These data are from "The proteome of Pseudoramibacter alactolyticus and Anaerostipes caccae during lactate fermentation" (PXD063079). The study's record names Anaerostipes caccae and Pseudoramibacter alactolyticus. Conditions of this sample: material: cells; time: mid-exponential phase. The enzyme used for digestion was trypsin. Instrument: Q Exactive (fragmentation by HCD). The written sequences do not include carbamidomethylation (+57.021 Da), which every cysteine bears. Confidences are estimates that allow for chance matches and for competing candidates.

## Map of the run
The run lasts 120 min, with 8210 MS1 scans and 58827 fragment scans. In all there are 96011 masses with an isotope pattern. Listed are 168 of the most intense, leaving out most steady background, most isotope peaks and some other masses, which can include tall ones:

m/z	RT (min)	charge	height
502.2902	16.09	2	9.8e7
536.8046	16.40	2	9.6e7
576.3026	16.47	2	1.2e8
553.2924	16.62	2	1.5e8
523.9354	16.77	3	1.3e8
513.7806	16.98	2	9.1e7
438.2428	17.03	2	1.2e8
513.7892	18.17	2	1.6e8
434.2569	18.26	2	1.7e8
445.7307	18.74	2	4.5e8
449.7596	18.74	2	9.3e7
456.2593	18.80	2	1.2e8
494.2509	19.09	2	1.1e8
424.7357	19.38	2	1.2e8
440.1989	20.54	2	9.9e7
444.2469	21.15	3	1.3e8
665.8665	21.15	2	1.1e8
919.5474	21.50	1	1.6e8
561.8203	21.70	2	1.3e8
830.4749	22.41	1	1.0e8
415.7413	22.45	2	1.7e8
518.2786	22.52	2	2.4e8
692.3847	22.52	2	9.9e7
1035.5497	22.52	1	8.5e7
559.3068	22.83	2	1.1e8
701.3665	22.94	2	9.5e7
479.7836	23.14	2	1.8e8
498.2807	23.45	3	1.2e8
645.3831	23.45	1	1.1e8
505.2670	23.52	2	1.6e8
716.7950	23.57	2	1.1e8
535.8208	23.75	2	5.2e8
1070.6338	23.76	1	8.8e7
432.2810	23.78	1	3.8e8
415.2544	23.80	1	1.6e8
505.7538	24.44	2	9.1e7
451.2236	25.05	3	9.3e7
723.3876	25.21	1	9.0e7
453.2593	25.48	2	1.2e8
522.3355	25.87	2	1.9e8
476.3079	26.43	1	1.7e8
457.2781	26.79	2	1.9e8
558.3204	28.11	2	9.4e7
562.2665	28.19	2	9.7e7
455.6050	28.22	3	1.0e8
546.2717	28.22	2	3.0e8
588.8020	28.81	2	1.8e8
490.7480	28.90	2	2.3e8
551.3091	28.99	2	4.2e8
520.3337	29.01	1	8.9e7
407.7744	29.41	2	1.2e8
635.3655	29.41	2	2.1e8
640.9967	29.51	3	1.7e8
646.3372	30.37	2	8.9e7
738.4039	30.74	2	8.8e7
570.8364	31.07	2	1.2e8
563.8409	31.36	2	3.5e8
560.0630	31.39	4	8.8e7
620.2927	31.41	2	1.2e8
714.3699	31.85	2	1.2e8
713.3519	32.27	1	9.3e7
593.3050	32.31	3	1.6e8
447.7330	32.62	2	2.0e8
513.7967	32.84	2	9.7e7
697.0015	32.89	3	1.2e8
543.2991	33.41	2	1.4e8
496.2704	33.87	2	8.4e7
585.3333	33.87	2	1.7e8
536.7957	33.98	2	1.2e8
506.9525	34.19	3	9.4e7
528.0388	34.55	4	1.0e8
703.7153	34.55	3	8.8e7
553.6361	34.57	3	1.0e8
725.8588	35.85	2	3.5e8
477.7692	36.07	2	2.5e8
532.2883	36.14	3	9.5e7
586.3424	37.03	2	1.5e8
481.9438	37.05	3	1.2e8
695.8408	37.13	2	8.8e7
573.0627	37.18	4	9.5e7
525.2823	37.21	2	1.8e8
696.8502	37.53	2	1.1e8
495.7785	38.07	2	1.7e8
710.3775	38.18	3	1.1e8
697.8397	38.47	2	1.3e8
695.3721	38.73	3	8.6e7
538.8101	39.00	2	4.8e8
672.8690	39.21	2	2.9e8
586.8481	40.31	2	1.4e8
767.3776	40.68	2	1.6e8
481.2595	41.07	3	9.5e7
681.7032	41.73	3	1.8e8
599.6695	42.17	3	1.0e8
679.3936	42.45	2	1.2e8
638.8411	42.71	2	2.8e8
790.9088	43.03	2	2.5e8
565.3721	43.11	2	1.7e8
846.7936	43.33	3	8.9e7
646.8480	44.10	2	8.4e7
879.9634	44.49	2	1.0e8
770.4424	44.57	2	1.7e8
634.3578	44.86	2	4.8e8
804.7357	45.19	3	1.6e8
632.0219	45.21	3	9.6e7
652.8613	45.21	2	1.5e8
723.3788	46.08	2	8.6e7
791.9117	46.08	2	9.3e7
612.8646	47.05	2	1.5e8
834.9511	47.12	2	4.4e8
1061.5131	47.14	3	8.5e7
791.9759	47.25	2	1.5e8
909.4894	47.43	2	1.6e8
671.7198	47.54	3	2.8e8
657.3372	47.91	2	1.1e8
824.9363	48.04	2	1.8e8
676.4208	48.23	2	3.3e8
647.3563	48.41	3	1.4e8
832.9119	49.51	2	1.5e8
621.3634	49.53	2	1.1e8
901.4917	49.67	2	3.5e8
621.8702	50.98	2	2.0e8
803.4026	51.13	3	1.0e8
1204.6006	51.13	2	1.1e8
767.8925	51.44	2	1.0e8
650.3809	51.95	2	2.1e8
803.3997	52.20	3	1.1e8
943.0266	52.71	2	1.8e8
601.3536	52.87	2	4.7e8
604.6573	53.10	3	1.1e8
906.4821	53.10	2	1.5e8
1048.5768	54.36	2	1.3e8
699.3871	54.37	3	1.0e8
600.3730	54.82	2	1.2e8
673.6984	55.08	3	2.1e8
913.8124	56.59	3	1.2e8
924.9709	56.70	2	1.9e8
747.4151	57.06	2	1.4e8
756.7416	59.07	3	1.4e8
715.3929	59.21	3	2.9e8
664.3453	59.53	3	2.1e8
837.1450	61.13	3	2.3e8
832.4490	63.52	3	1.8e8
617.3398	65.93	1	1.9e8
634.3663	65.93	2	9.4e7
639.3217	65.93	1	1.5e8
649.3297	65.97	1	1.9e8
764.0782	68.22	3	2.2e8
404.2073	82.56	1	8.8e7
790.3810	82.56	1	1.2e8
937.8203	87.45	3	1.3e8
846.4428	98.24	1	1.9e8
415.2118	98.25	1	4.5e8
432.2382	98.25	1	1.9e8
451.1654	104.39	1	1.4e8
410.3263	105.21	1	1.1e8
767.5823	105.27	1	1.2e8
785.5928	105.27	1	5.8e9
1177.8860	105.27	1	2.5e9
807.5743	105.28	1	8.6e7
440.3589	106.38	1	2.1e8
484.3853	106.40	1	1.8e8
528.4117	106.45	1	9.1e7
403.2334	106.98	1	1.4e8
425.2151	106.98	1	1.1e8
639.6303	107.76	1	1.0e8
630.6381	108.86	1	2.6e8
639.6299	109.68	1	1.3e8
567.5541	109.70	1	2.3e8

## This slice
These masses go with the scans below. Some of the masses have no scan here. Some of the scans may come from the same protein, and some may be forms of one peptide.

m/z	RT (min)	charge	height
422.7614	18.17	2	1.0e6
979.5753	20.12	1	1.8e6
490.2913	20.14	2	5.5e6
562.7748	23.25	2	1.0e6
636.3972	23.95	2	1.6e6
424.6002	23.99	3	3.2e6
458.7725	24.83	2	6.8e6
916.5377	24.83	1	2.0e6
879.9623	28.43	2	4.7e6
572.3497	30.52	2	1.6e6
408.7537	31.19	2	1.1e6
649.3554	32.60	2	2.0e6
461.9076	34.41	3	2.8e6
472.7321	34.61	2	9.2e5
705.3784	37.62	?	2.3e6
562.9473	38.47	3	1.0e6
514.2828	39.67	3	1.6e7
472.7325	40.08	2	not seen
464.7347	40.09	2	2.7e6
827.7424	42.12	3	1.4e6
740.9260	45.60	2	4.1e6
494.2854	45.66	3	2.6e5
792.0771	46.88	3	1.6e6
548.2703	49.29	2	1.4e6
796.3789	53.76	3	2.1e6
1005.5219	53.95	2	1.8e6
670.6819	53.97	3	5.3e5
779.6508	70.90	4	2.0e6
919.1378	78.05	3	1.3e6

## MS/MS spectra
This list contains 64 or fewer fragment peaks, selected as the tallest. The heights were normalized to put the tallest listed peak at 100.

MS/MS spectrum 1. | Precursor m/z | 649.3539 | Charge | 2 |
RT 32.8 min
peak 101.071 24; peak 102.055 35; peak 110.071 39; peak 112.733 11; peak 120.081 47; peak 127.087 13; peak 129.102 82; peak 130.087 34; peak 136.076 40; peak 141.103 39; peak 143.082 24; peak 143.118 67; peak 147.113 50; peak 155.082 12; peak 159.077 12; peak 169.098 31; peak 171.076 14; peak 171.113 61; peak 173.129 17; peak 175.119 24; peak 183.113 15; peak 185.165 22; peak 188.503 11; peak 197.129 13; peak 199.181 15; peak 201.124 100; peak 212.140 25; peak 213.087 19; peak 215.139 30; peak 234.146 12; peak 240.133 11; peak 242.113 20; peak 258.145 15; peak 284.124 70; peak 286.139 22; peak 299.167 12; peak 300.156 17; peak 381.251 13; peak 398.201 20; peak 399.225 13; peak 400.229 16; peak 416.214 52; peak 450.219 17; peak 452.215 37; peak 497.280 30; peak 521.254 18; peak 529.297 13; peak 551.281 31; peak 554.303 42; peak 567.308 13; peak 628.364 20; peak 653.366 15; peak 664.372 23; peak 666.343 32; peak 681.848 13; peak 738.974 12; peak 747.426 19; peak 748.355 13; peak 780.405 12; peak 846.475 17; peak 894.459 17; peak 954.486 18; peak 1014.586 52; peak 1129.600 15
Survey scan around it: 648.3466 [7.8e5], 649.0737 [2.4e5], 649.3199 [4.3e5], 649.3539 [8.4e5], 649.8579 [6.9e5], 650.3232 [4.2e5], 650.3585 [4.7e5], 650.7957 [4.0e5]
Peptide call: none found

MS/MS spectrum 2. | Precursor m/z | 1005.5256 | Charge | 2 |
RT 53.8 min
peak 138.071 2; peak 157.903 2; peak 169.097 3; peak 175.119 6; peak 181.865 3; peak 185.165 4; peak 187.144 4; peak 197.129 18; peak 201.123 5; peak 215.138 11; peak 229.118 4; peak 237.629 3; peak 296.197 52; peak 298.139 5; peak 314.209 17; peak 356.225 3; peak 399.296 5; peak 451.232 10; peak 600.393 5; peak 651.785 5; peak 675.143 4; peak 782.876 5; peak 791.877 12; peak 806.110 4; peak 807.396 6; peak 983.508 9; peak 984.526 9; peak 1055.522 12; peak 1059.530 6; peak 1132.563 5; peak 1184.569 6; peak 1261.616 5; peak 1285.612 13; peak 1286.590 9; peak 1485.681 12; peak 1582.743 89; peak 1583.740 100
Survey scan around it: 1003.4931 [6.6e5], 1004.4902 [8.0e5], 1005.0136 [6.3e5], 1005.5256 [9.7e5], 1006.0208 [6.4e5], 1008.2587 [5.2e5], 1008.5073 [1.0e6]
Peptide call: LTVIPAETETFQIDFER via the M+1 peak
Estimated confidence: 90%
Next best: none
From: Aminotransferase (ANACAC_00060, B0M933, Anaerostipes caccae)
Ion assignments:
169.097 → int PA
175.119 → y(1)
187.144 → a(2)
197.129 → b(2)-H2O
201.123 → int TV
215.138 → b(2)
229.118 → int ID
296.197 → b(3)-H2O
298.139 → int PAE
314.209 → b(3)
451.232 → y(3)
782.876 → y(13)-H2O++
791.877 → y(13)++
807.396 → y(6)
1055.522 → y(8)
1184.569 → y(9)
1285.612 → y(10)
1485.681 → y(12)
1582.743 → y(13)
1583.740 → y(13) iso1

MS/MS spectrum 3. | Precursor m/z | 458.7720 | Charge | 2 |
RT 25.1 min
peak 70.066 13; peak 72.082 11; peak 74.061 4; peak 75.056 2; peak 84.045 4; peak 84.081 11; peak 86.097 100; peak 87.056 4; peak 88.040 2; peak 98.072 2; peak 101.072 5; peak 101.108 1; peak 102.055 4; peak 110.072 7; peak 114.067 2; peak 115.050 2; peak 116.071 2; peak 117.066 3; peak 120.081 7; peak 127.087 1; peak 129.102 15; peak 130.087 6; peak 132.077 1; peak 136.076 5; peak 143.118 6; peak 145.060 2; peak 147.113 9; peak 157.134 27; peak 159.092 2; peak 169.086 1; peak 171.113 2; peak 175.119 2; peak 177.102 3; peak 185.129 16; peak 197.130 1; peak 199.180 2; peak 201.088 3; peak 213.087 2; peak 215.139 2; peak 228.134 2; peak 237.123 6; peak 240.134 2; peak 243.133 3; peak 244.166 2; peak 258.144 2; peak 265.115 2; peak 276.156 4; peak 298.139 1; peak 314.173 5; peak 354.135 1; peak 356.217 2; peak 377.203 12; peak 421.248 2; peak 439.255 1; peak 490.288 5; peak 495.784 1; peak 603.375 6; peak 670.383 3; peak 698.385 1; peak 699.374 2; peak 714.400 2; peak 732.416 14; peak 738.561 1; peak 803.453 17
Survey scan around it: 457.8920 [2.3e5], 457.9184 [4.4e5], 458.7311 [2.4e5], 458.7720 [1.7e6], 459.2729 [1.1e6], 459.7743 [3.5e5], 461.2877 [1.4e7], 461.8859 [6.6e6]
Peptide call: LAELLTEK
Estimated confidence: 99%
Next best: none
From: Aminotransferase (ANACAC_00060, B0M933, Anaerostipes caccae)
Ion assignments:
74.061 → immonium T
84.045 → immonium E-H2O
84.081 → immonium K-NH3
86.097 → immonium L/I
101.108 → immonium K
102.055 → immonium E
129.102 → y(1)-H2O
130.087 → y(1)-NH3
147.113 → y(1)
157.134 → a(2)
185.129 → b(2)
197.130 → int LT-H2O
201.088 → int AE
215.139 → int LT
243.133 → int EL
258.144 → y(2)-H2O
276.156 → y(2)
314.173 → b(3)
356.217 → int ELL
377.203 → y(3)
490.288 → y(4)
603.375 → y(5)
714.400 → y(6)-H2O
732.416 → y(6)
803.453 → y(7)

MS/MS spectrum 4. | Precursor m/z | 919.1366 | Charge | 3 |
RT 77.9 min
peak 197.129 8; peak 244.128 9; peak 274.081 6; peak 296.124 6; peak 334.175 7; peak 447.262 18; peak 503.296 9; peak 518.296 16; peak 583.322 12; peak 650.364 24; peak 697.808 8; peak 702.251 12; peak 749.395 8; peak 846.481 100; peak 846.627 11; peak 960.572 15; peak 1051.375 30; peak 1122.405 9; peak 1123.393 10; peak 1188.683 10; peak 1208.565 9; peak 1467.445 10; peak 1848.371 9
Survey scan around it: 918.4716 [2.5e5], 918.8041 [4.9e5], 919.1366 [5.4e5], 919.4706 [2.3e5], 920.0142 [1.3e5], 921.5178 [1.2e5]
Peptide call: IGYIIAPCEAEDYADLLPVFIASGR via the M+2 peak
Estimated confidence: 60%
Next best: none
From: Aminotransferase (ANACAC_00060, B0M933, Anaerostipes caccae), if the peptide is right
Ion assignments:
197.129 → int PV
334.175 → b(3)
447.262 → b(4)
503.296 → y(5)
650.364 → y(6)
846.481 → y(8)

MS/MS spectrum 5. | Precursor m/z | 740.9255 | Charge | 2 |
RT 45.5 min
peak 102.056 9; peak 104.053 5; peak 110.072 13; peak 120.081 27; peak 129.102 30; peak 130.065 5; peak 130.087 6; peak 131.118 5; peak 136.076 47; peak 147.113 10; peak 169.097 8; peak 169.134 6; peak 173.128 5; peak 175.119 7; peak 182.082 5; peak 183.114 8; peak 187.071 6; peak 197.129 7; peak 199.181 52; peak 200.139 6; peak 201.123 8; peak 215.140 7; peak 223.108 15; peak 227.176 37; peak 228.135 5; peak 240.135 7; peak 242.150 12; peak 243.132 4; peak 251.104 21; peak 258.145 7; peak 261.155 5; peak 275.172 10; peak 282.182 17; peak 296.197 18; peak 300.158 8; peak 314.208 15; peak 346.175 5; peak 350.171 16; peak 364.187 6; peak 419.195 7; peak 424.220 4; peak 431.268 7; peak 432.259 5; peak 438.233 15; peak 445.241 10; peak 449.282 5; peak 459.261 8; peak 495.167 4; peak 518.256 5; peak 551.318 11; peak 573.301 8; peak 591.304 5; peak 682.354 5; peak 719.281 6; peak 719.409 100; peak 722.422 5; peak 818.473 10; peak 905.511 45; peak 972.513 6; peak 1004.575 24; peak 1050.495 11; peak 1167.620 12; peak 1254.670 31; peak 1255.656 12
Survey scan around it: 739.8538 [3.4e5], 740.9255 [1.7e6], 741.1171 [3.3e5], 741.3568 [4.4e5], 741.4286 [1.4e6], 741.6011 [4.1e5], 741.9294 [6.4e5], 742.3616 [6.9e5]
Peptide call: LLSYVSVPALYQK
Estimated confidence: 99%
Next best: none
From: Aminotransferase (ANACAC_00060, B0M933, Anaerostipes caccae)
Ion assignments:
129.102 → y(1)-H2O
130.087 → y(1)-NH3
136.076 → immonium Y
147.113 → y(1)
169.097 → int PA
169.134 → int VP-CO
173.128 → int LS-CO
183.114 → int LS-H2O
197.129 → int VP
199.181 → a(2)
201.123 → int LS
223.108 → int SY-CO
227.176 → b(2)
251.104 → int SY
258.145 → y(2)-NH3
275.172 → y(2)
282.182 → int PAL
296.197 → b(3)-H2O
314.208 → b(3)
346.175 → int LSY-H2O
350.171 → int SYV
364.187 → int LSY
438.233 → y(3)
445.241 → int PALY
459.261 → b(4)-H2O
551.318 → y(4)
573.301 → int PALYQ
719.409 → y(6)
818.473 → y(7)
905.511 → y(8)
1004.575 → y(9)
1254.670 → y(11)

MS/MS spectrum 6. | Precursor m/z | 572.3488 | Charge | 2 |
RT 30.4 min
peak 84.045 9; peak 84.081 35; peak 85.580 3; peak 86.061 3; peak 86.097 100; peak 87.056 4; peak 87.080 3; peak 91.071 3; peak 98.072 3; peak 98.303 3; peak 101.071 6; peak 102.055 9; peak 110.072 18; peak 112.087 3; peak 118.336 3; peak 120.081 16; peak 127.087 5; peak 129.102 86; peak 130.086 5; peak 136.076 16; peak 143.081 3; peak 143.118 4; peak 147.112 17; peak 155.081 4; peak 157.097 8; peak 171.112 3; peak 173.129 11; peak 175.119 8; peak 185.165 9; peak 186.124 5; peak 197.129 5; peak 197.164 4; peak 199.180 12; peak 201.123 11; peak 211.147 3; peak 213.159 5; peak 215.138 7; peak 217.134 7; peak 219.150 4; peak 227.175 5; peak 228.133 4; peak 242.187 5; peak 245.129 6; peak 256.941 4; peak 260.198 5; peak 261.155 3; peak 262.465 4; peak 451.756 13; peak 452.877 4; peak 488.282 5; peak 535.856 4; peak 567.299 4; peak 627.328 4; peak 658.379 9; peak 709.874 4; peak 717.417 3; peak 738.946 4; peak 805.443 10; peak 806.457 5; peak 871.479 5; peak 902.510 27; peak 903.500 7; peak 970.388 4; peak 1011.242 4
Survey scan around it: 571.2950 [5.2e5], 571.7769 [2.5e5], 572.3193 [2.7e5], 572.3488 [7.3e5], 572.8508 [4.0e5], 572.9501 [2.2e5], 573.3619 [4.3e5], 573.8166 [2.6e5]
Peptide call: KIPFGIGQVGK
Estimated confidence: 99%
Next best: none
From: Glycine--tRNA ligase (glyS, B0MGI0, Anaerostipes caccae)
Ion assignments:
84.045 → immonium Q-NH3
84.081 → immonium K-NH3
86.097 → immonium L/I
101.071 → immonium Q
120.081 → immonium F
129.102 → y(1)-H2O
130.086 → y(1)-NH3
147.112 → y(1)
186.124 → y(2)-H2O
228.133 → int GIG
242.187 → b(2)
451.756 → y(9)++
488.282 → y(5)
658.379 → y(7)
805.443 → y(8)
902.510 → y(9)

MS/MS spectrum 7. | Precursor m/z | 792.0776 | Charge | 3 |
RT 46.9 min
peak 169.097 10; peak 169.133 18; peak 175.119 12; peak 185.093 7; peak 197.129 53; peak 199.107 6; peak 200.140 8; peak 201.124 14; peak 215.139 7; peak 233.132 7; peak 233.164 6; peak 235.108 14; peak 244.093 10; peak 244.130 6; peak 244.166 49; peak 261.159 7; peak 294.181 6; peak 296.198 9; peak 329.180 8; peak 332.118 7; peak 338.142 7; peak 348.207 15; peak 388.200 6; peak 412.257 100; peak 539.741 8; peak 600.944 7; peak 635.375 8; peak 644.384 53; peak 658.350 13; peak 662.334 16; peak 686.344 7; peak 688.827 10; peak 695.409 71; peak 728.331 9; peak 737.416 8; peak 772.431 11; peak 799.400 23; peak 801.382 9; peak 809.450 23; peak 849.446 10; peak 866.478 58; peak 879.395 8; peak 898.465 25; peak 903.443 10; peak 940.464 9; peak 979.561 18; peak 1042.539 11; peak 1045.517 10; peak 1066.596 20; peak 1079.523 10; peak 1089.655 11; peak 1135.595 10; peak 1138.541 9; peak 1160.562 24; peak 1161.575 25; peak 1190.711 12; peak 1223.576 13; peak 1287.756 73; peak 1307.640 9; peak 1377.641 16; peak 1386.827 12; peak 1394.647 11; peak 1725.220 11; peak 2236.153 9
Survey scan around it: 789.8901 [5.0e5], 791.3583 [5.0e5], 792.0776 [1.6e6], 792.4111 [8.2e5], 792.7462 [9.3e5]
Peptide call: AKEVGAENVFDFSIGNPSVPAPK via the M+1 peak
Estimated confidence: 99%
Next best: none
From: Aminotransferase (ANACAC_00060, B0M933, Anaerostipes caccae)
Ion assignments:
169.097 → int PA
169.133 → int VP-CO
185.093 → int PS
197.129 → int VP
200.140 → b(2)
201.124 → int SI
235.108 → int FS
244.093 → int EN
244.166 → y(2)
329.180 → b(3)
348.207 → y(7)++
412.257 → y(4)
688.827 → b(13)-H2O++
695.409 → y(7)
799.400 → b(8)
809.450 → y(8)
849.446 → y(9)-NH3
866.478 → y(9)
898.465 → b(9)
979.561 → y(10)
1045.517 → b(10)
1066.596 → y(11)
1160.562 → b(11)
1161.575 → b(11) iso1
1307.640 → b(12)
1377.641 → b(13)-NH3
1394.647 → b(13)

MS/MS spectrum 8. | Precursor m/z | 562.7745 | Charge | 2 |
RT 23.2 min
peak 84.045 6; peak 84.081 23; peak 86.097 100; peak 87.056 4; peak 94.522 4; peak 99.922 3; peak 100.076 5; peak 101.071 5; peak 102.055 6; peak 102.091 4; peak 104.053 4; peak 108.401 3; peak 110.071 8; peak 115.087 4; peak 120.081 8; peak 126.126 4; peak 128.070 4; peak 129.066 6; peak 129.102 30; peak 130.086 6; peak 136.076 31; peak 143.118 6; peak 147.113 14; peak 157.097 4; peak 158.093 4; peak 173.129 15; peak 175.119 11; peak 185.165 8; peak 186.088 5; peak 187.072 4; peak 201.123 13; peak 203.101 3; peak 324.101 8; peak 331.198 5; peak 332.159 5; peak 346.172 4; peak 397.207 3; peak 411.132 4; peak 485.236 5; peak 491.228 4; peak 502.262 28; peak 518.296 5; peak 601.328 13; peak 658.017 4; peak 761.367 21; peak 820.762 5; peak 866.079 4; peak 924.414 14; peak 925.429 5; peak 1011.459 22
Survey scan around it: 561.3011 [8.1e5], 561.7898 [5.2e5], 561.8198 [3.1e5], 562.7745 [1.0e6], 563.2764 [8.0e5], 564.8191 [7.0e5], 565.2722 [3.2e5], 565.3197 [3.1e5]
Peptide call: ISYCVPTER
Estimated confidence: 99%
Next best: none
From: Aminotransferase (ANACAC_00060, B0M933, Anaerostipes caccae)
Ion assignments:
84.045 → immonium E-H2O
86.097 → immonium L/I
102.055 → immonium E
136.076 → immonium Y
158.093 → y(1)-NH3
173.129 → a(2)
175.119 → y(1)
201.123 → b(2)
324.101 → int YC
346.172 → b(3)-H2O
411.132 → int SYC
485.236 → y(4)-NH3
502.262 → y(4)
601.328 → y(5)
761.367 → y(6)
924.414 → y(7)
1011.459 → y(8)

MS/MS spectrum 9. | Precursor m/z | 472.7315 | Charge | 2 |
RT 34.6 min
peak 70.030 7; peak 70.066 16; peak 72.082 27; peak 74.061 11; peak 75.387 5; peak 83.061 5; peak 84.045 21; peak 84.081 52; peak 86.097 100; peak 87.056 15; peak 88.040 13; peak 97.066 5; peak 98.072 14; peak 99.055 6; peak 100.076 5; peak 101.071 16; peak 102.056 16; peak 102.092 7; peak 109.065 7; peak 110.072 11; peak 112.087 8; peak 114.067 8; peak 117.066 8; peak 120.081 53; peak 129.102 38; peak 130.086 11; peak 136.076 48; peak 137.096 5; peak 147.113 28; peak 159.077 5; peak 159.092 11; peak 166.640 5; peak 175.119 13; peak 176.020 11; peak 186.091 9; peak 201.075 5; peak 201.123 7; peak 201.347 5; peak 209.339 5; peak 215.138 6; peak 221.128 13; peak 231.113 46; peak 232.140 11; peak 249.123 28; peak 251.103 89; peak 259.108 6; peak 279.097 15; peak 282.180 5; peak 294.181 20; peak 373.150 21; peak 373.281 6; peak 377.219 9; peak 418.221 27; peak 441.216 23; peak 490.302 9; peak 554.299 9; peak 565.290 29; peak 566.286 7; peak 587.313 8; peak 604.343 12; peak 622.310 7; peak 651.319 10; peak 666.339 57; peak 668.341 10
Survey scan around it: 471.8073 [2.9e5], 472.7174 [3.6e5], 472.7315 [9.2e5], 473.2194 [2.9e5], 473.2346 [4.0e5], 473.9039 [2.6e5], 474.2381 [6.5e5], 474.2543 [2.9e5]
Peptide call: EFNLM(+15.99)FK
Estimated confidence: 99%
Next best: none
From: Glycine--tRNA ligase (glyS, B0MGI0, Anaerostipes caccae)
Ion assignments:
84.045 → immonium E-H2O
84.081 → immonium K-NH3
86.097 → immonium L/I
87.056 → immonium N
102.056 → a(1)
120.081 → immonium F
129.102 → y(1)-H2O
130.086 → y(1)-NH3
147.113 → y(1)
249.123 → a(2)
259.108 → b(2)-H2O
294.181 → y(2)
373.150 → b(3)-H2O
377.219 → y(3)-CH4SO
441.216 → y(3)
490.302 → y(4)-CH4SO
554.299 → y(4)
604.343 → y(5)-CH4SO
651.319 → y(5)-NH3
668.341 → y(5)

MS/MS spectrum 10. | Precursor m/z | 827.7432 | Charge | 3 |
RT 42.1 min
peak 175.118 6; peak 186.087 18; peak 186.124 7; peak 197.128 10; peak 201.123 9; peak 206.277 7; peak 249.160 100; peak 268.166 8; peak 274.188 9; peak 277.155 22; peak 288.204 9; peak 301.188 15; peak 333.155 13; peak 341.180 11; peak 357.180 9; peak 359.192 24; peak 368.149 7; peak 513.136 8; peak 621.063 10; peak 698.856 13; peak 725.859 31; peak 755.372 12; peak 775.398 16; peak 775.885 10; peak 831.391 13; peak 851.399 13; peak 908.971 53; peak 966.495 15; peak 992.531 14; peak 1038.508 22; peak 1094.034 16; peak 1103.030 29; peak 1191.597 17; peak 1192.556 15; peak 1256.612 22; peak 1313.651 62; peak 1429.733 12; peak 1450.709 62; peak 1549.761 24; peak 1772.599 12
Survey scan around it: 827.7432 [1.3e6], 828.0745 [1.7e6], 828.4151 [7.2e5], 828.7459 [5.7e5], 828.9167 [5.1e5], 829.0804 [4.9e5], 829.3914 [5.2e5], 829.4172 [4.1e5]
Peptide call: YIESGDPVAVHGYTSNAGIFEVR
Estimated confidence: 99%
Next best: none
From: Aminotransferase (ANACAC_00060, B0M933, Anaerostipes caccae)
Ion assignments:
175.118 → y(1)
186.087 → int NA
197.128 → int PV
249.160 → a(2)
268.166 → int PVA
274.188 → y(2)
277.155 → b(2)
725.859 → y(13)++
775.398 → y(14)++
908.971 → y(17)++
966.495 → y(18)++
992.531 → y(9)
1038.508 → y(20)++
1094.034 → y(21)-H2O++
1103.030 → y(21)++
1256.612 → y(11)
1313.651 → y(12)
1450.709 → y(13)
1549.761 → y(14)

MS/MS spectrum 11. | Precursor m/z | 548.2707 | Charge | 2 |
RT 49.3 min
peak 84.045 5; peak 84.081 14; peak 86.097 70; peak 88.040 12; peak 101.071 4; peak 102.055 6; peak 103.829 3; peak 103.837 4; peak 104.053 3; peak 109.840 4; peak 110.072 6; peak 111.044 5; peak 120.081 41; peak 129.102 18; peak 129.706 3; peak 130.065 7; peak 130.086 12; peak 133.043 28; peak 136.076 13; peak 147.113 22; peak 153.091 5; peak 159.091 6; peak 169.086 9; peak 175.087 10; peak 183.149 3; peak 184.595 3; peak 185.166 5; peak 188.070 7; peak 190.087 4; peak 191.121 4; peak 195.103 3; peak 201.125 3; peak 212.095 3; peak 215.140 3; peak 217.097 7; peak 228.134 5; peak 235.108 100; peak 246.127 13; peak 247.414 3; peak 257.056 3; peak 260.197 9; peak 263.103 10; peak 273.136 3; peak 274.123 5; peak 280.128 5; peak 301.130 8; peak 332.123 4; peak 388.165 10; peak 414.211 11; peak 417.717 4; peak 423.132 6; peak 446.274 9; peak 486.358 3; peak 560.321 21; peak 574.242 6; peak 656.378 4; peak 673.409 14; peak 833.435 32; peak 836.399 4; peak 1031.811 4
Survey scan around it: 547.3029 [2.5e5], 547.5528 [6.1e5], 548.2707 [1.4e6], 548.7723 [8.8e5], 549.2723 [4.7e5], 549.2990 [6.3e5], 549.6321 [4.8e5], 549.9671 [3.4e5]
Peptide call: DFCINWLK
Estimated confidence: 99%
Next best: none
From: Glycine--tRNA ligase (glyS, B0MGI0, Anaerostipes caccae)
Ion assignments:
84.081 → immonium K-NH3
86.097 → immonium L/I
88.040 → a(1)
120.081 → immonium F
129.102 → y(1)-H2O
130.086 → y(1)-NH3
133.043 → immonium C(cam)
147.113 → y(1)
159.091 → immonium W
228.134 → int IN
235.108 → a(2)
246.127 → int CI-CO
260.197 → y(2)
263.103 → b(2)
273.136 → int NW-CO
274.123 → int CI
301.130 → int NW
388.165 → int CIN
414.211 → int INW
423.132 → b(3)
446.274 → y(3)
560.321 → y(4)
574.242 → int CINW
656.378 → y(5)-NH3
673.409 → y(5)
833.435 → y(6)

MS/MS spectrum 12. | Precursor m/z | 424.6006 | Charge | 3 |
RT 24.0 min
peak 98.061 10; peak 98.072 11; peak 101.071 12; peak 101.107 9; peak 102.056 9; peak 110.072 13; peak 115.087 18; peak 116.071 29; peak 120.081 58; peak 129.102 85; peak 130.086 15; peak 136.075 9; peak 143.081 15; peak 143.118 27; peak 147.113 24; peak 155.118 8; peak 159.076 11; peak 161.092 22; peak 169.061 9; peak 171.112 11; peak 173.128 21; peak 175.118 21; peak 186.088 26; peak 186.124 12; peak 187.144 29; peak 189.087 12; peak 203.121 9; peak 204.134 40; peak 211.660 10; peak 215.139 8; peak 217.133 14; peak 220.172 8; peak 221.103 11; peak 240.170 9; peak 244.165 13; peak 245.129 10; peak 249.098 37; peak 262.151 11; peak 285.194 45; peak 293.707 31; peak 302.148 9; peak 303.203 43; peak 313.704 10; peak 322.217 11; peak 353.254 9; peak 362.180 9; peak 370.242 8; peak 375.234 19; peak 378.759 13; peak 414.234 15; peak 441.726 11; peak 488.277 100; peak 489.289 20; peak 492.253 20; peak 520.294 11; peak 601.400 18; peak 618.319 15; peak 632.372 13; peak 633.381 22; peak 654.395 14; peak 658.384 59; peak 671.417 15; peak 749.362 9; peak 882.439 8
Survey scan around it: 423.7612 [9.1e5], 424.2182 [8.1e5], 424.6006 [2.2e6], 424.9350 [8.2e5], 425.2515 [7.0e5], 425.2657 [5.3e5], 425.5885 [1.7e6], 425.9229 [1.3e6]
Against scan 6, the neutral mass is about 128.10 Da heavier. Shared peaks include scan 6's y(1), y(5) and y(7).
Peptide call: KKIPFGIGQVGK
Estimated confidence: 99%
Next best: none
From: Glycine--tRNA ligase (glyS, B0MGI0, Anaerostipes caccae)
Ion assignments:
101.071 → immonium Q
101.107 → a(1)
120.081 → immonium F
129.102 → b(2)++
130.086 → y(1)-NH3
147.113 → y(1)
186.124 → y(2)-H2O
204.134 → y(2)
240.170 → b(2)-NH3
285.194 → y(3)-H2O
302.148 → int PFG
303.203 → y(3)
353.254 → b(3)-NH3
414.234 → y(4)-NH3
488.277 → y(5)
654.395 → b(6)-NH3
658.384 → y(7)
671.417 → b(6)

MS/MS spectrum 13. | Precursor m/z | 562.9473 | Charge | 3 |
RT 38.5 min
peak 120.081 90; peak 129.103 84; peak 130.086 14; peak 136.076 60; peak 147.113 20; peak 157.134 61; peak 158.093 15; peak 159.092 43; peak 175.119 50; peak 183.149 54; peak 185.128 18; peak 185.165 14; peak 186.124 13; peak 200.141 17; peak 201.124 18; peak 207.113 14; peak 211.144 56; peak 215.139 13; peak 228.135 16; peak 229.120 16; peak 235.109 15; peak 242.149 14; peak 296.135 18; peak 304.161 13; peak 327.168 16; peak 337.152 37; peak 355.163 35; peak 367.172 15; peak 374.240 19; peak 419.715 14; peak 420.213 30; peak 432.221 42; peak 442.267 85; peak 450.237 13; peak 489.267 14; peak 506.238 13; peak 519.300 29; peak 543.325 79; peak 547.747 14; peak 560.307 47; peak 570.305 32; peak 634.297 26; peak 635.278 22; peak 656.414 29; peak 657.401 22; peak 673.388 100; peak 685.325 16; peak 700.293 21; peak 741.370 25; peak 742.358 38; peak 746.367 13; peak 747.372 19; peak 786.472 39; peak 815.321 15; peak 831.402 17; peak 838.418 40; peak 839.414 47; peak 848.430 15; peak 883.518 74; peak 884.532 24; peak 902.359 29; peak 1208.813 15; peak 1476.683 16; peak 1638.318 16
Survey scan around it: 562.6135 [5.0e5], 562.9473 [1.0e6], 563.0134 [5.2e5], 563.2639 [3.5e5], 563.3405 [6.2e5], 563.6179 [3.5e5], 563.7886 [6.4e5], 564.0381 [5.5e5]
Peptide call: SFRNEITPGN(+0.98)FTFR
Estimated confidence: 90%
Next best: SFRN(+0.98)EITPGNFTFR, probability 5%
The peaks do not settle the modification site.
From: Glycine--tRNA ligase (glyS, B0MGI0, Anaerostipes caccae)
Ion assignments for the leading candidate:
120.081 → immonium F
158.093 → y(1)-NH3
175.119 → y(1)
207.113 → a(2)
235.109 → b(2)
420.213 → y(7)++
570.305 → y(4)
634.297 → b(5)
685.325 → y(5)
742.358 → y(6)
747.372 → b(6)
831.402 → b(7)-NH3
839.414 → y(7)
848.430 → b(7)

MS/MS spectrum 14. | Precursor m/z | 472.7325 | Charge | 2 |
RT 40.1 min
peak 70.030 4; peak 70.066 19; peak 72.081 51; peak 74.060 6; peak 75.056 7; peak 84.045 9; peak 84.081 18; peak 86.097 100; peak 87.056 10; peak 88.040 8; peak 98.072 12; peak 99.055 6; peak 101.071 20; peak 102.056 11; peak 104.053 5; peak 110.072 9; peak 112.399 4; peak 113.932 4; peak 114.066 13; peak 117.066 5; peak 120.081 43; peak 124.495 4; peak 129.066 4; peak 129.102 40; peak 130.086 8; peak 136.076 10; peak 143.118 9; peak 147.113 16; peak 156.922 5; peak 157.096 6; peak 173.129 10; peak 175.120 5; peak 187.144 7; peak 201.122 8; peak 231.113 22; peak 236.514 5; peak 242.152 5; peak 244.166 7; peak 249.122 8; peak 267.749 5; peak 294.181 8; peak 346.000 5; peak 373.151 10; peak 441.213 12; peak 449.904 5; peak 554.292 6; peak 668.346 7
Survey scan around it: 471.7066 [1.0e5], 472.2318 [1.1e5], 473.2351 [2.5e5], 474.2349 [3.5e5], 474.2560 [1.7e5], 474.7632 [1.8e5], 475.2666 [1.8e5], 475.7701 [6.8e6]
Same precursor as scan 9, but 5 min later. Recurring here: that scan's y(1), y(2), y(3), y(4) and y(5).
Peptide call: EFNLM(+15.99)FK
Estimated confidence: 99%
Next best: none
From: Glycine--tRNA ligase (glyS, B0MGI0, Anaerostipes caccae)
Ion assignments:
84.045 → immonium E-H2O
84.081 → immonium K-NH3
86.097 → immonium L/I
87.056 → immonium N
102.056 → a(1)
104.053 → immonium M
120.081 → immonium F
129.102 → y(1)-H2O
130.086 → y(1)-NH3
147.113 → y(1)
249.122 → a(2)
294.181 → y(2)
373.151 → b(3)-H2O
441.213 → y(3)
554.292 → y(4)
668.346 → y(5)

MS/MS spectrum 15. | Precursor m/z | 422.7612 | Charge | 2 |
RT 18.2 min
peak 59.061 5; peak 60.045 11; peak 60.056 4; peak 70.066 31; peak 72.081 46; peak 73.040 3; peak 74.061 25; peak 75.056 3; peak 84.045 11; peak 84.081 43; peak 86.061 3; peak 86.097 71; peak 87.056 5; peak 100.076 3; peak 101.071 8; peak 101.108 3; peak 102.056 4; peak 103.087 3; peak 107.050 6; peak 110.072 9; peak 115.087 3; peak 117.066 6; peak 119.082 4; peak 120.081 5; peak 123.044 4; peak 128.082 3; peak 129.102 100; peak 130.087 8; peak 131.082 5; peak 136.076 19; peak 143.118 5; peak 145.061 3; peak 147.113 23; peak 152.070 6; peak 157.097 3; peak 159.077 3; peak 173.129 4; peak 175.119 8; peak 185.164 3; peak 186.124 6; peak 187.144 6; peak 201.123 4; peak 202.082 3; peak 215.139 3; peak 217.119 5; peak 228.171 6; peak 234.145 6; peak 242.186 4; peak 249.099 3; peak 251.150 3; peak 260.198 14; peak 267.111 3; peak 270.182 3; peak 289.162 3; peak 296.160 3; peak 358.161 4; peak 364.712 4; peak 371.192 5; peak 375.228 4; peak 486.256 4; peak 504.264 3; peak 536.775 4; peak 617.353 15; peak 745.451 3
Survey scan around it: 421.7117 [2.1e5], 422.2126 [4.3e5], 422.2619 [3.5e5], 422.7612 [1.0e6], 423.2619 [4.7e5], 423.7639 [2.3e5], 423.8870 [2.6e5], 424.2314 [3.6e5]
Peptide call: VKIEDLK
Estimated confidence: 99%
Next best: none
From: Glycine--tRNA ligase (glyS, B0MGI0, Anaerostipes caccae)
Ion assignments:
72.081 → immonium V
84.045 → immonium E-H2O
84.081 → immonium K-NH3
86.097 → immonium L/I
101.108 → immonium K
102.056 → immonium E
129.102 → y(1)-H2O
130.087 → y(1)-NH3
147.113 → y(1)
228.171 → b(2)
242.186 → y(2)-H2O
260.198 → y(2)
358.161 → int IED
364.712 → y(6)-NH3++
375.228 → y(3)
486.256 → y(4)-H2O
504.264 → y(4)
617.353 → y(5)
745.451 → y(6)

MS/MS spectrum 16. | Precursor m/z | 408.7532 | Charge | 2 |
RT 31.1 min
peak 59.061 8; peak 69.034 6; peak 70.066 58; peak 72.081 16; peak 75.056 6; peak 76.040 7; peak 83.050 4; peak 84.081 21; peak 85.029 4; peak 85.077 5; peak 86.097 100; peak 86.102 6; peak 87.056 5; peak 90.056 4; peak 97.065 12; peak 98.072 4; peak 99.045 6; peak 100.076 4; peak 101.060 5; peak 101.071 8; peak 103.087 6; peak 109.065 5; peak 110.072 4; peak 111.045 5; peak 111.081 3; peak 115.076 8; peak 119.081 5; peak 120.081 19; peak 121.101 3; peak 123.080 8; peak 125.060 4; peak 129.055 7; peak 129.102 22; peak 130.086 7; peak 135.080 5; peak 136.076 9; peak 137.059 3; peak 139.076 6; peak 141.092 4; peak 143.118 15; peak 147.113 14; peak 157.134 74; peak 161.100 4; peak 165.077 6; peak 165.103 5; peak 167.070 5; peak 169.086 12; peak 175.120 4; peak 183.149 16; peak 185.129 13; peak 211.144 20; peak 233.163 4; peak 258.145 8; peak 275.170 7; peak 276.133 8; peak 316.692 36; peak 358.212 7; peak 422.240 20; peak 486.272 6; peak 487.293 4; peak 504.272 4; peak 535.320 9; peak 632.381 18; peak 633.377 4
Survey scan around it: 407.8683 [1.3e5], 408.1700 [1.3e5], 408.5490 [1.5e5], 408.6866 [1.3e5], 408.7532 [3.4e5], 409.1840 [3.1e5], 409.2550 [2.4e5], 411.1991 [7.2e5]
Peptide call: ALPLFQK
Estimated confidence: 85%
Next best: none
From: Aminotransferase (ANACAC_00060, B0M933, Anaerostipes caccae)
Ion assignments:
70.066 → immonium P
84.081 → immonium K-NH3
86.097 → immonium L/I
101.071 → immonium Q
120.081 → immonium F
129.102 → y(1)-H2O
130.086 → y(1)-NH3
147.113 → y(1)
157.134 → a(2)
183.149 → int LP-CO
185.129 → b(2)
211.144 → int LP
258.145 → y(2)-NH3
275.170 → y(2)
276.133 → int FQ
316.692 → y(5)++
358.212 → int PLF
422.240 → y(3)
486.272 → int PLFQ
535.320 → y(4)
632.381 → y(5)

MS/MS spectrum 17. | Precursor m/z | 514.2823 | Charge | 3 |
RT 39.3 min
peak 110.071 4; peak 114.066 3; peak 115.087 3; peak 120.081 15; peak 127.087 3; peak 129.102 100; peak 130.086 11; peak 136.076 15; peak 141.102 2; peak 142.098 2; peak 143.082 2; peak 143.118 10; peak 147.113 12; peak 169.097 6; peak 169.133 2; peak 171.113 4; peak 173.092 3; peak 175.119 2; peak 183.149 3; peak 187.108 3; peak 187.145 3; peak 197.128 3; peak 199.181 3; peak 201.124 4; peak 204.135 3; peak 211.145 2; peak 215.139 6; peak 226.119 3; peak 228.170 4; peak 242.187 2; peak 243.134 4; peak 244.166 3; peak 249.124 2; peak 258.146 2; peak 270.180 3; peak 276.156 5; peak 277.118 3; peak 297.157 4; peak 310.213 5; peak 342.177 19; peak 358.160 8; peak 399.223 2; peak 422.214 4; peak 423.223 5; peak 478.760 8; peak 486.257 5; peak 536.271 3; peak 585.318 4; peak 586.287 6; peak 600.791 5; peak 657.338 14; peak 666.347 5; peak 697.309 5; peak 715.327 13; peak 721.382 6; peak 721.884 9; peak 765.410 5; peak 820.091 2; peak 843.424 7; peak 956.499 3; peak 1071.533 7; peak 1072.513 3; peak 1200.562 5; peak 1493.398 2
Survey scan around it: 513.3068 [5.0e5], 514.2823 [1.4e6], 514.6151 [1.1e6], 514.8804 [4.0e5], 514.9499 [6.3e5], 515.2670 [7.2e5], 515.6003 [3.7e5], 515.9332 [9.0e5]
Compared with scan 15, the neutral mass is about 696.32 Da heavier. Shared peaks include scan 15's b(2) and y(1). Shifted by that mass: that scan's y(2) to 956.499 (y(7) here), y(3) to 1071.533 (y(8) here), y(4) to 1200.562 (y(9) here).
Peptide call: VKIEDLKEYFEK
Estimated confidence: 99%
Next best: none
From: Glycine--tRNA ligase (glyS, B0MGI0, Anaerostipes caccae)
Ion assignments:
120.081 → immonium F
129.102 → y(1)-H2O
130.086 → y(1)-NH3
136.076 → immonium Y
147.113 → y(1)
211.145 → b(2)-NH3
228.170 → b(2)
258.146 → y(2)-H2O
276.156 → y(2)
358.160 → int IED
422.214 → y(6)++
423.223 → y(3)
478.760 → y(7)++
486.257 → int KIED
536.271 → y(8)++
585.318 → b(5)
586.287 → y(4)
600.791 → y(9)++
657.338 → y(10)++
697.309 → y(5)-H2O
715.327 → y(5)
721.382 → y(11)++
721.884 → y(11)++ iso1
843.424 → y(6)
956.499 → y(7)
1071.533 → y(8)
1200.562 → y(9)

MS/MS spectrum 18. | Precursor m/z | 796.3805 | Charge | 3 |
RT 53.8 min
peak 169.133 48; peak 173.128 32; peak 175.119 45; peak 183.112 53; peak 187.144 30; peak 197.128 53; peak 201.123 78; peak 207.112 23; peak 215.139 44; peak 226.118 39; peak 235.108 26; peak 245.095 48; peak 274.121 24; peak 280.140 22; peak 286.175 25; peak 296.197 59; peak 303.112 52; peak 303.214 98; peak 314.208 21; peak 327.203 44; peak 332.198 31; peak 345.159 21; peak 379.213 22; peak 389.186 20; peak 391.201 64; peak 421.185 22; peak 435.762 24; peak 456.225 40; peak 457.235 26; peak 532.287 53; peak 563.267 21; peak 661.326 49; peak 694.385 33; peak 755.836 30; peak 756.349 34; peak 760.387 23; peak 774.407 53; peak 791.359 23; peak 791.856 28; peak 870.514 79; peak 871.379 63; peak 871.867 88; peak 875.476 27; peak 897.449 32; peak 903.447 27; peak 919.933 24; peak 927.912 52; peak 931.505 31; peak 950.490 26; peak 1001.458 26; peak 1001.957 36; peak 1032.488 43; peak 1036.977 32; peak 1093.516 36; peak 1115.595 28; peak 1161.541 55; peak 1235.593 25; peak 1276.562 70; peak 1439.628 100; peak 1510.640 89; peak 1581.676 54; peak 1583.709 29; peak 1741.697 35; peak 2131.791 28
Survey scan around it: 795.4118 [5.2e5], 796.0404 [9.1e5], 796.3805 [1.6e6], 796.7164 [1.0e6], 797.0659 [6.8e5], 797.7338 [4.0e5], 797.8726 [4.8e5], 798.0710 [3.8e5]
Peptide call: VTLAFLCAAYDEEELEGGDKR via the M+1 peak
Estimated confidence: 99%
Next best: none
From: Glycine--tRNA ligase (glyS, B0MGI0, Anaerostipes caccae)
Ion assignments:
173.128 → a(2)
175.119 → y(1)
183.112 → b(2)-H2O
187.144 → int TL-CO
197.128 → int TL-H2O
201.123 → b(2)
207.112 → int AY-CO
215.139 → int TL
235.108 → int AY
274.121 → int LC
286.175 → int TLA
296.197 → b(3)-H2O
303.112 → int CAA
303.214 → y(2)
314.208 → b(3)
332.198 → int LAF
345.159 → int LCA
532.287 → y(5)
661.326 → y(6)
755.836 → y(13)++
774.407 → y(7)
791.359 → y(14)++
791.856 → y(14)++ iso1
871.379 → y(15)++
903.447 → y(8)
927.912 → y(16)++
1001.458 → y(17)++
1001.957 → y(17)++ iso1
1032.488 → y(9)
1036.977 → y(18)++
1093.516 → y(19)++
1161.541 → y(10)
1276.562 → y(11)
1439.628 → y(12)
1510.640 → y(13)
1581.676 → y(14)

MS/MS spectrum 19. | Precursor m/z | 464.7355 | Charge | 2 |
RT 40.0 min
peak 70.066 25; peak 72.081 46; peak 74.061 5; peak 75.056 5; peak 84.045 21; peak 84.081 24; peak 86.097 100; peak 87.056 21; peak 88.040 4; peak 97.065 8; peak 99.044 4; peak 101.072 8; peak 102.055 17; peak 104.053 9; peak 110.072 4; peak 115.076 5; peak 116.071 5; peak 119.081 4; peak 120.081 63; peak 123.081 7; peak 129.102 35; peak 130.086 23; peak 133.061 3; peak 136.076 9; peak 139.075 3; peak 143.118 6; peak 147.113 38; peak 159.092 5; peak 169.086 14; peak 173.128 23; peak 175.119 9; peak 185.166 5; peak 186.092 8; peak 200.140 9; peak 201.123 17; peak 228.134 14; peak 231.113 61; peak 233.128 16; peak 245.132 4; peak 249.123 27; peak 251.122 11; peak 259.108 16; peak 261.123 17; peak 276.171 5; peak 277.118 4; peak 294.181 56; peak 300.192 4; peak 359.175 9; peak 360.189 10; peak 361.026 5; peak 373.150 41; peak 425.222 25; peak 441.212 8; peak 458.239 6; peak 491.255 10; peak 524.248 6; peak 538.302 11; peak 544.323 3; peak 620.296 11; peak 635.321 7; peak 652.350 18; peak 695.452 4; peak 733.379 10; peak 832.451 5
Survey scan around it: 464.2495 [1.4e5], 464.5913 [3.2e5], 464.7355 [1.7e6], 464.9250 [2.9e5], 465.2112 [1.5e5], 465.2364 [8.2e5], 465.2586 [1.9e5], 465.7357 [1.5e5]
Relative to scan 9, the neutral mass is about 15.99 Da lighter. Shared peaks include that scan's y(1) and y(2). Moved by the same mass: scan 9's y(3) to 425.222, y(4) to 538.302, y(5) to 652.350.
Peptide call: EFNLMFK
Estimated confidence: 99%
Next best: none
From: Glycine--tRNA ligase (glyS, B0MGI0, Anaerostipes caccae)
Ion assignments:
84.045 → immonium E-H2O
84.081 → immonium K-NH3
86.097 → immonium L/I
87.056 → immonium N
102.055 → a(1)
104.053 → immonium M
120.081 → immonium F
129.102 → y(1)-H2O
130.086 → y(1)-NH3
147.113 → y(1)
200.140 → int NL-CO
228.134 → int NL
245.132 → int LM
249.123 → a(2)
259.108 → b(2)-H2O
276.171 → y(2)-H2O
277.118 → b(2)
294.181 → y(2)
359.175 → int NLM
373.150 → b(3)-H2O
425.222 → y(3)
538.302 → y(4)
635.321 → y(5)-NH3
652.350 → y(5)

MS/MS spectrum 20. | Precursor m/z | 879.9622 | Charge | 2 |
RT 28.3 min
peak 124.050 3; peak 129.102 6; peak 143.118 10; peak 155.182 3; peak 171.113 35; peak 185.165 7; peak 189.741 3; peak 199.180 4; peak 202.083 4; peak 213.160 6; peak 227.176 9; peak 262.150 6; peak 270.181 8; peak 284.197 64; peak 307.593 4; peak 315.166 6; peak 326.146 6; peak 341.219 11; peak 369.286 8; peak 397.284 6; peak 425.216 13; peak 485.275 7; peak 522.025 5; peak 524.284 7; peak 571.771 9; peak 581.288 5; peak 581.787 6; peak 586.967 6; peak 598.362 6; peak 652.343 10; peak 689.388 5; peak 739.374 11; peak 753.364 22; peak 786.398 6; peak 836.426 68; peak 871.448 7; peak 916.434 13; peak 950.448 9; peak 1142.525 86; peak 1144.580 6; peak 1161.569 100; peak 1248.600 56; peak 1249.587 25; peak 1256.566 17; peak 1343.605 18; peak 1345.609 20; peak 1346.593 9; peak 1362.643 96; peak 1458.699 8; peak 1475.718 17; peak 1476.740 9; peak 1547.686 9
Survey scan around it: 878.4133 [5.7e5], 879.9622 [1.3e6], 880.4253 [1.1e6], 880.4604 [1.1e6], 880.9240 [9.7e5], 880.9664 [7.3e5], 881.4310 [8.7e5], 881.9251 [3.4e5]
Peptide call: AVLINSPNNPSGAVYSR
Estimated confidence: 99%
Next best: none
From: Aminotransferase (ANACAC_00060, B0M933, Anaerostipes caccae)
Ion assignments:
143.118 → a(2)
171.113 → b(2)
199.180 → int LI-CO
202.083 → int NS
227.176 → int LI
262.150 → y(2)
284.197 → b(3)
315.166 → int INS
326.146 → int PNN
341.219 → int LIN
369.286 → a(4)
397.284 → b(4)
425.216 → y(3)
524.284 → y(4)
581.288 → y(11)++
581.787 → y(11)++ iso1
598.362 → b(6)
652.343 → y(6)
739.374 → y(7)
786.398 → y(15)-NH3++
836.426 → y(8)
871.448 → prec-NH3++
1161.569 → y(11)
1248.600 → y(12)
1345.609 → y(13)-NH3
1362.643 → y(13)
1458.699 → y(14)-NH3
1475.718 → y(14)
Likely also present: VLGFSNPEYGSPAHER, charge 2, m/z 880.43; its peaks: b(2) 213.160, b(3) 270.181, y(7) 753.364, y(8) 916.434, y(10) 1142.525, y(11) 1256.566, y(12) 1343.605, y(14) 1547.686

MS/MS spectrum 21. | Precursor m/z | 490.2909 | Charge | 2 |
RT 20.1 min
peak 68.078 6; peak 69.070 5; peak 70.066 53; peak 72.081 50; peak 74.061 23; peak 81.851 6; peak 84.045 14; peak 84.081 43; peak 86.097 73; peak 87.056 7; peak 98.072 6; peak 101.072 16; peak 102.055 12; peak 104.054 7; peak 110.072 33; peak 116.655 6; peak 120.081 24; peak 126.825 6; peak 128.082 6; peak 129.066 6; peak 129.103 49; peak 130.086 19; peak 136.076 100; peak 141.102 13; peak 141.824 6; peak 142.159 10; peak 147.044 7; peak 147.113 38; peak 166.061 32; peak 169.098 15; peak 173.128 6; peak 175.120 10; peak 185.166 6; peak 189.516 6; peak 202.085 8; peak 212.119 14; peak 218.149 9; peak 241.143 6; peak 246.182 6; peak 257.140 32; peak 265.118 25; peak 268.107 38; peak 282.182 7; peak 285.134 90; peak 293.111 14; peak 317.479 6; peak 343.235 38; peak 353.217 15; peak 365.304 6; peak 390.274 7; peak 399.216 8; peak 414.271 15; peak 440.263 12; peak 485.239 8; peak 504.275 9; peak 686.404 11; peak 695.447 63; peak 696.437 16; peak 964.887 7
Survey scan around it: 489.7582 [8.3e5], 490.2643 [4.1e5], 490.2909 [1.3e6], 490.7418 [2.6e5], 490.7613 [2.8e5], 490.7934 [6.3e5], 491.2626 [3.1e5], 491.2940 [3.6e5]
Peptide call: FHPAIAPVK
Estimated confidence: 99%
Next best: none
From: Glycine--tRNA ligase (glyS, B0MGI0, Anaerostipes caccae)
Ion assignments:
70.066 → immonium P
72.081 → immonium V
84.081 → immonium K-NH3
86.097 → immonium L/I
110.072 → immonium H
120.081 → immonium F
129.103 → y(1)-H2O
130.086 → y(1)-NH3
141.102 → int PA-CO
147.113 → y(1)
169.098 → int PA
246.182 → y(2)
257.140 → a(2)
282.182 → int PAI
285.134 → b(2)
343.235 → y(3)
353.217 → int PAIA
414.271 → y(4)
695.447 → y(7)

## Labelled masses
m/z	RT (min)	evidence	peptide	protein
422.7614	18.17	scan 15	VKIEDLK	glyS
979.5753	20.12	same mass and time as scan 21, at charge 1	FHPAIAPVK	glyS
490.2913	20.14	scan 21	FHPAIAPVK	glyS
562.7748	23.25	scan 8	ISYCVPTER	Aminotransferase (B0M933)
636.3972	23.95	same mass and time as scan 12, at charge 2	KKIPFGIGQVGK	glyS
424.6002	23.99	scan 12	KKIPFGIGQVGK	glyS
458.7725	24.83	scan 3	LAELLTEK	Aminotransferase (B0M933)
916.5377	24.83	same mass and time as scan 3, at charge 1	LAELLTEK	Aminotransferase (B0M933)
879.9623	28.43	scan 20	AVLINSPNNPSGAVYSR	Aminotransferase (B0M933)
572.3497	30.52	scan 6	KIPFGIGQVGK	glyS
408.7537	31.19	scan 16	ALPLFQK	Aminotransferase (B0M933)
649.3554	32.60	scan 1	not assigned	-
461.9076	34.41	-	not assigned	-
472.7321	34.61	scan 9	EFNLM(+15.99)FK	glyS
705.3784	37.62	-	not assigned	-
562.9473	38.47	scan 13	SFRNEITPGN(+0.98)FTFR (site uncertain)	glyS
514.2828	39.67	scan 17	VKIEDLKEYFEK	glyS
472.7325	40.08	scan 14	EFNLM(+15.99)FK	glyS
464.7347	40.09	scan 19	EFNLMFK	glyS
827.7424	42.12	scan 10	YIESGDPVAVHGYTSNAGIFEVR	Aminotransferase (B0M933)
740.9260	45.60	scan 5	LLSYVSVPALYQK	Aminotransferase (B0M933)
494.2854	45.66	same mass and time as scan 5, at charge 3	LLSYVSVPALYQK	Aminotransferase (B0M933)
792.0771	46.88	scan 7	AKEVGAENVFDFSIGNPSVPAPK via the M+1 peak	Aminotransferase (B0M933)
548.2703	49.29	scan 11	DFCINWLK	glyS
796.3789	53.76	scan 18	VTLAFLCAAYDEEELEGGDKR via the M+1 peak	glyS
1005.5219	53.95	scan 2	LTVIPAETETFQIDFER via the M+1 peak	Aminotransferase (B0M933)
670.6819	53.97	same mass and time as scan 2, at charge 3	LTVIPAETETFQIDFER via the M+1 peak	Aminotransferase (B0M933)
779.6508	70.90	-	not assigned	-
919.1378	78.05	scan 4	IGYIIAPCEAEDYADLLPVFIASGR via the M+2 peak (uncertain)	Aminotransferase (B0M933), if the peptide is right

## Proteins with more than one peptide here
- Scans 2, 3, 5, 7, 8, 10, 16 and 20: 8 peptides of Aminotransferase (ANACAC_00060, B0M933, Anaerostipes caccae). These scans cover residues 27-49, 58-80, 146-162, 173-189, 195-202, 280-292, 371-379 and 383-389 of its 397 residues. Scan 4 may belong here too.
- Scans 6, 9, 11, 12, 13, 14, 15, 17, 18, 19 and 21: 9 peptides of Glycine--tRNA ligase (glyS, B0MGI0, Anaerostipes caccae). These scans cover residues 151-157, 193-218, 245-252, 339-359, 364-372 and 448-459 of its 463 residues.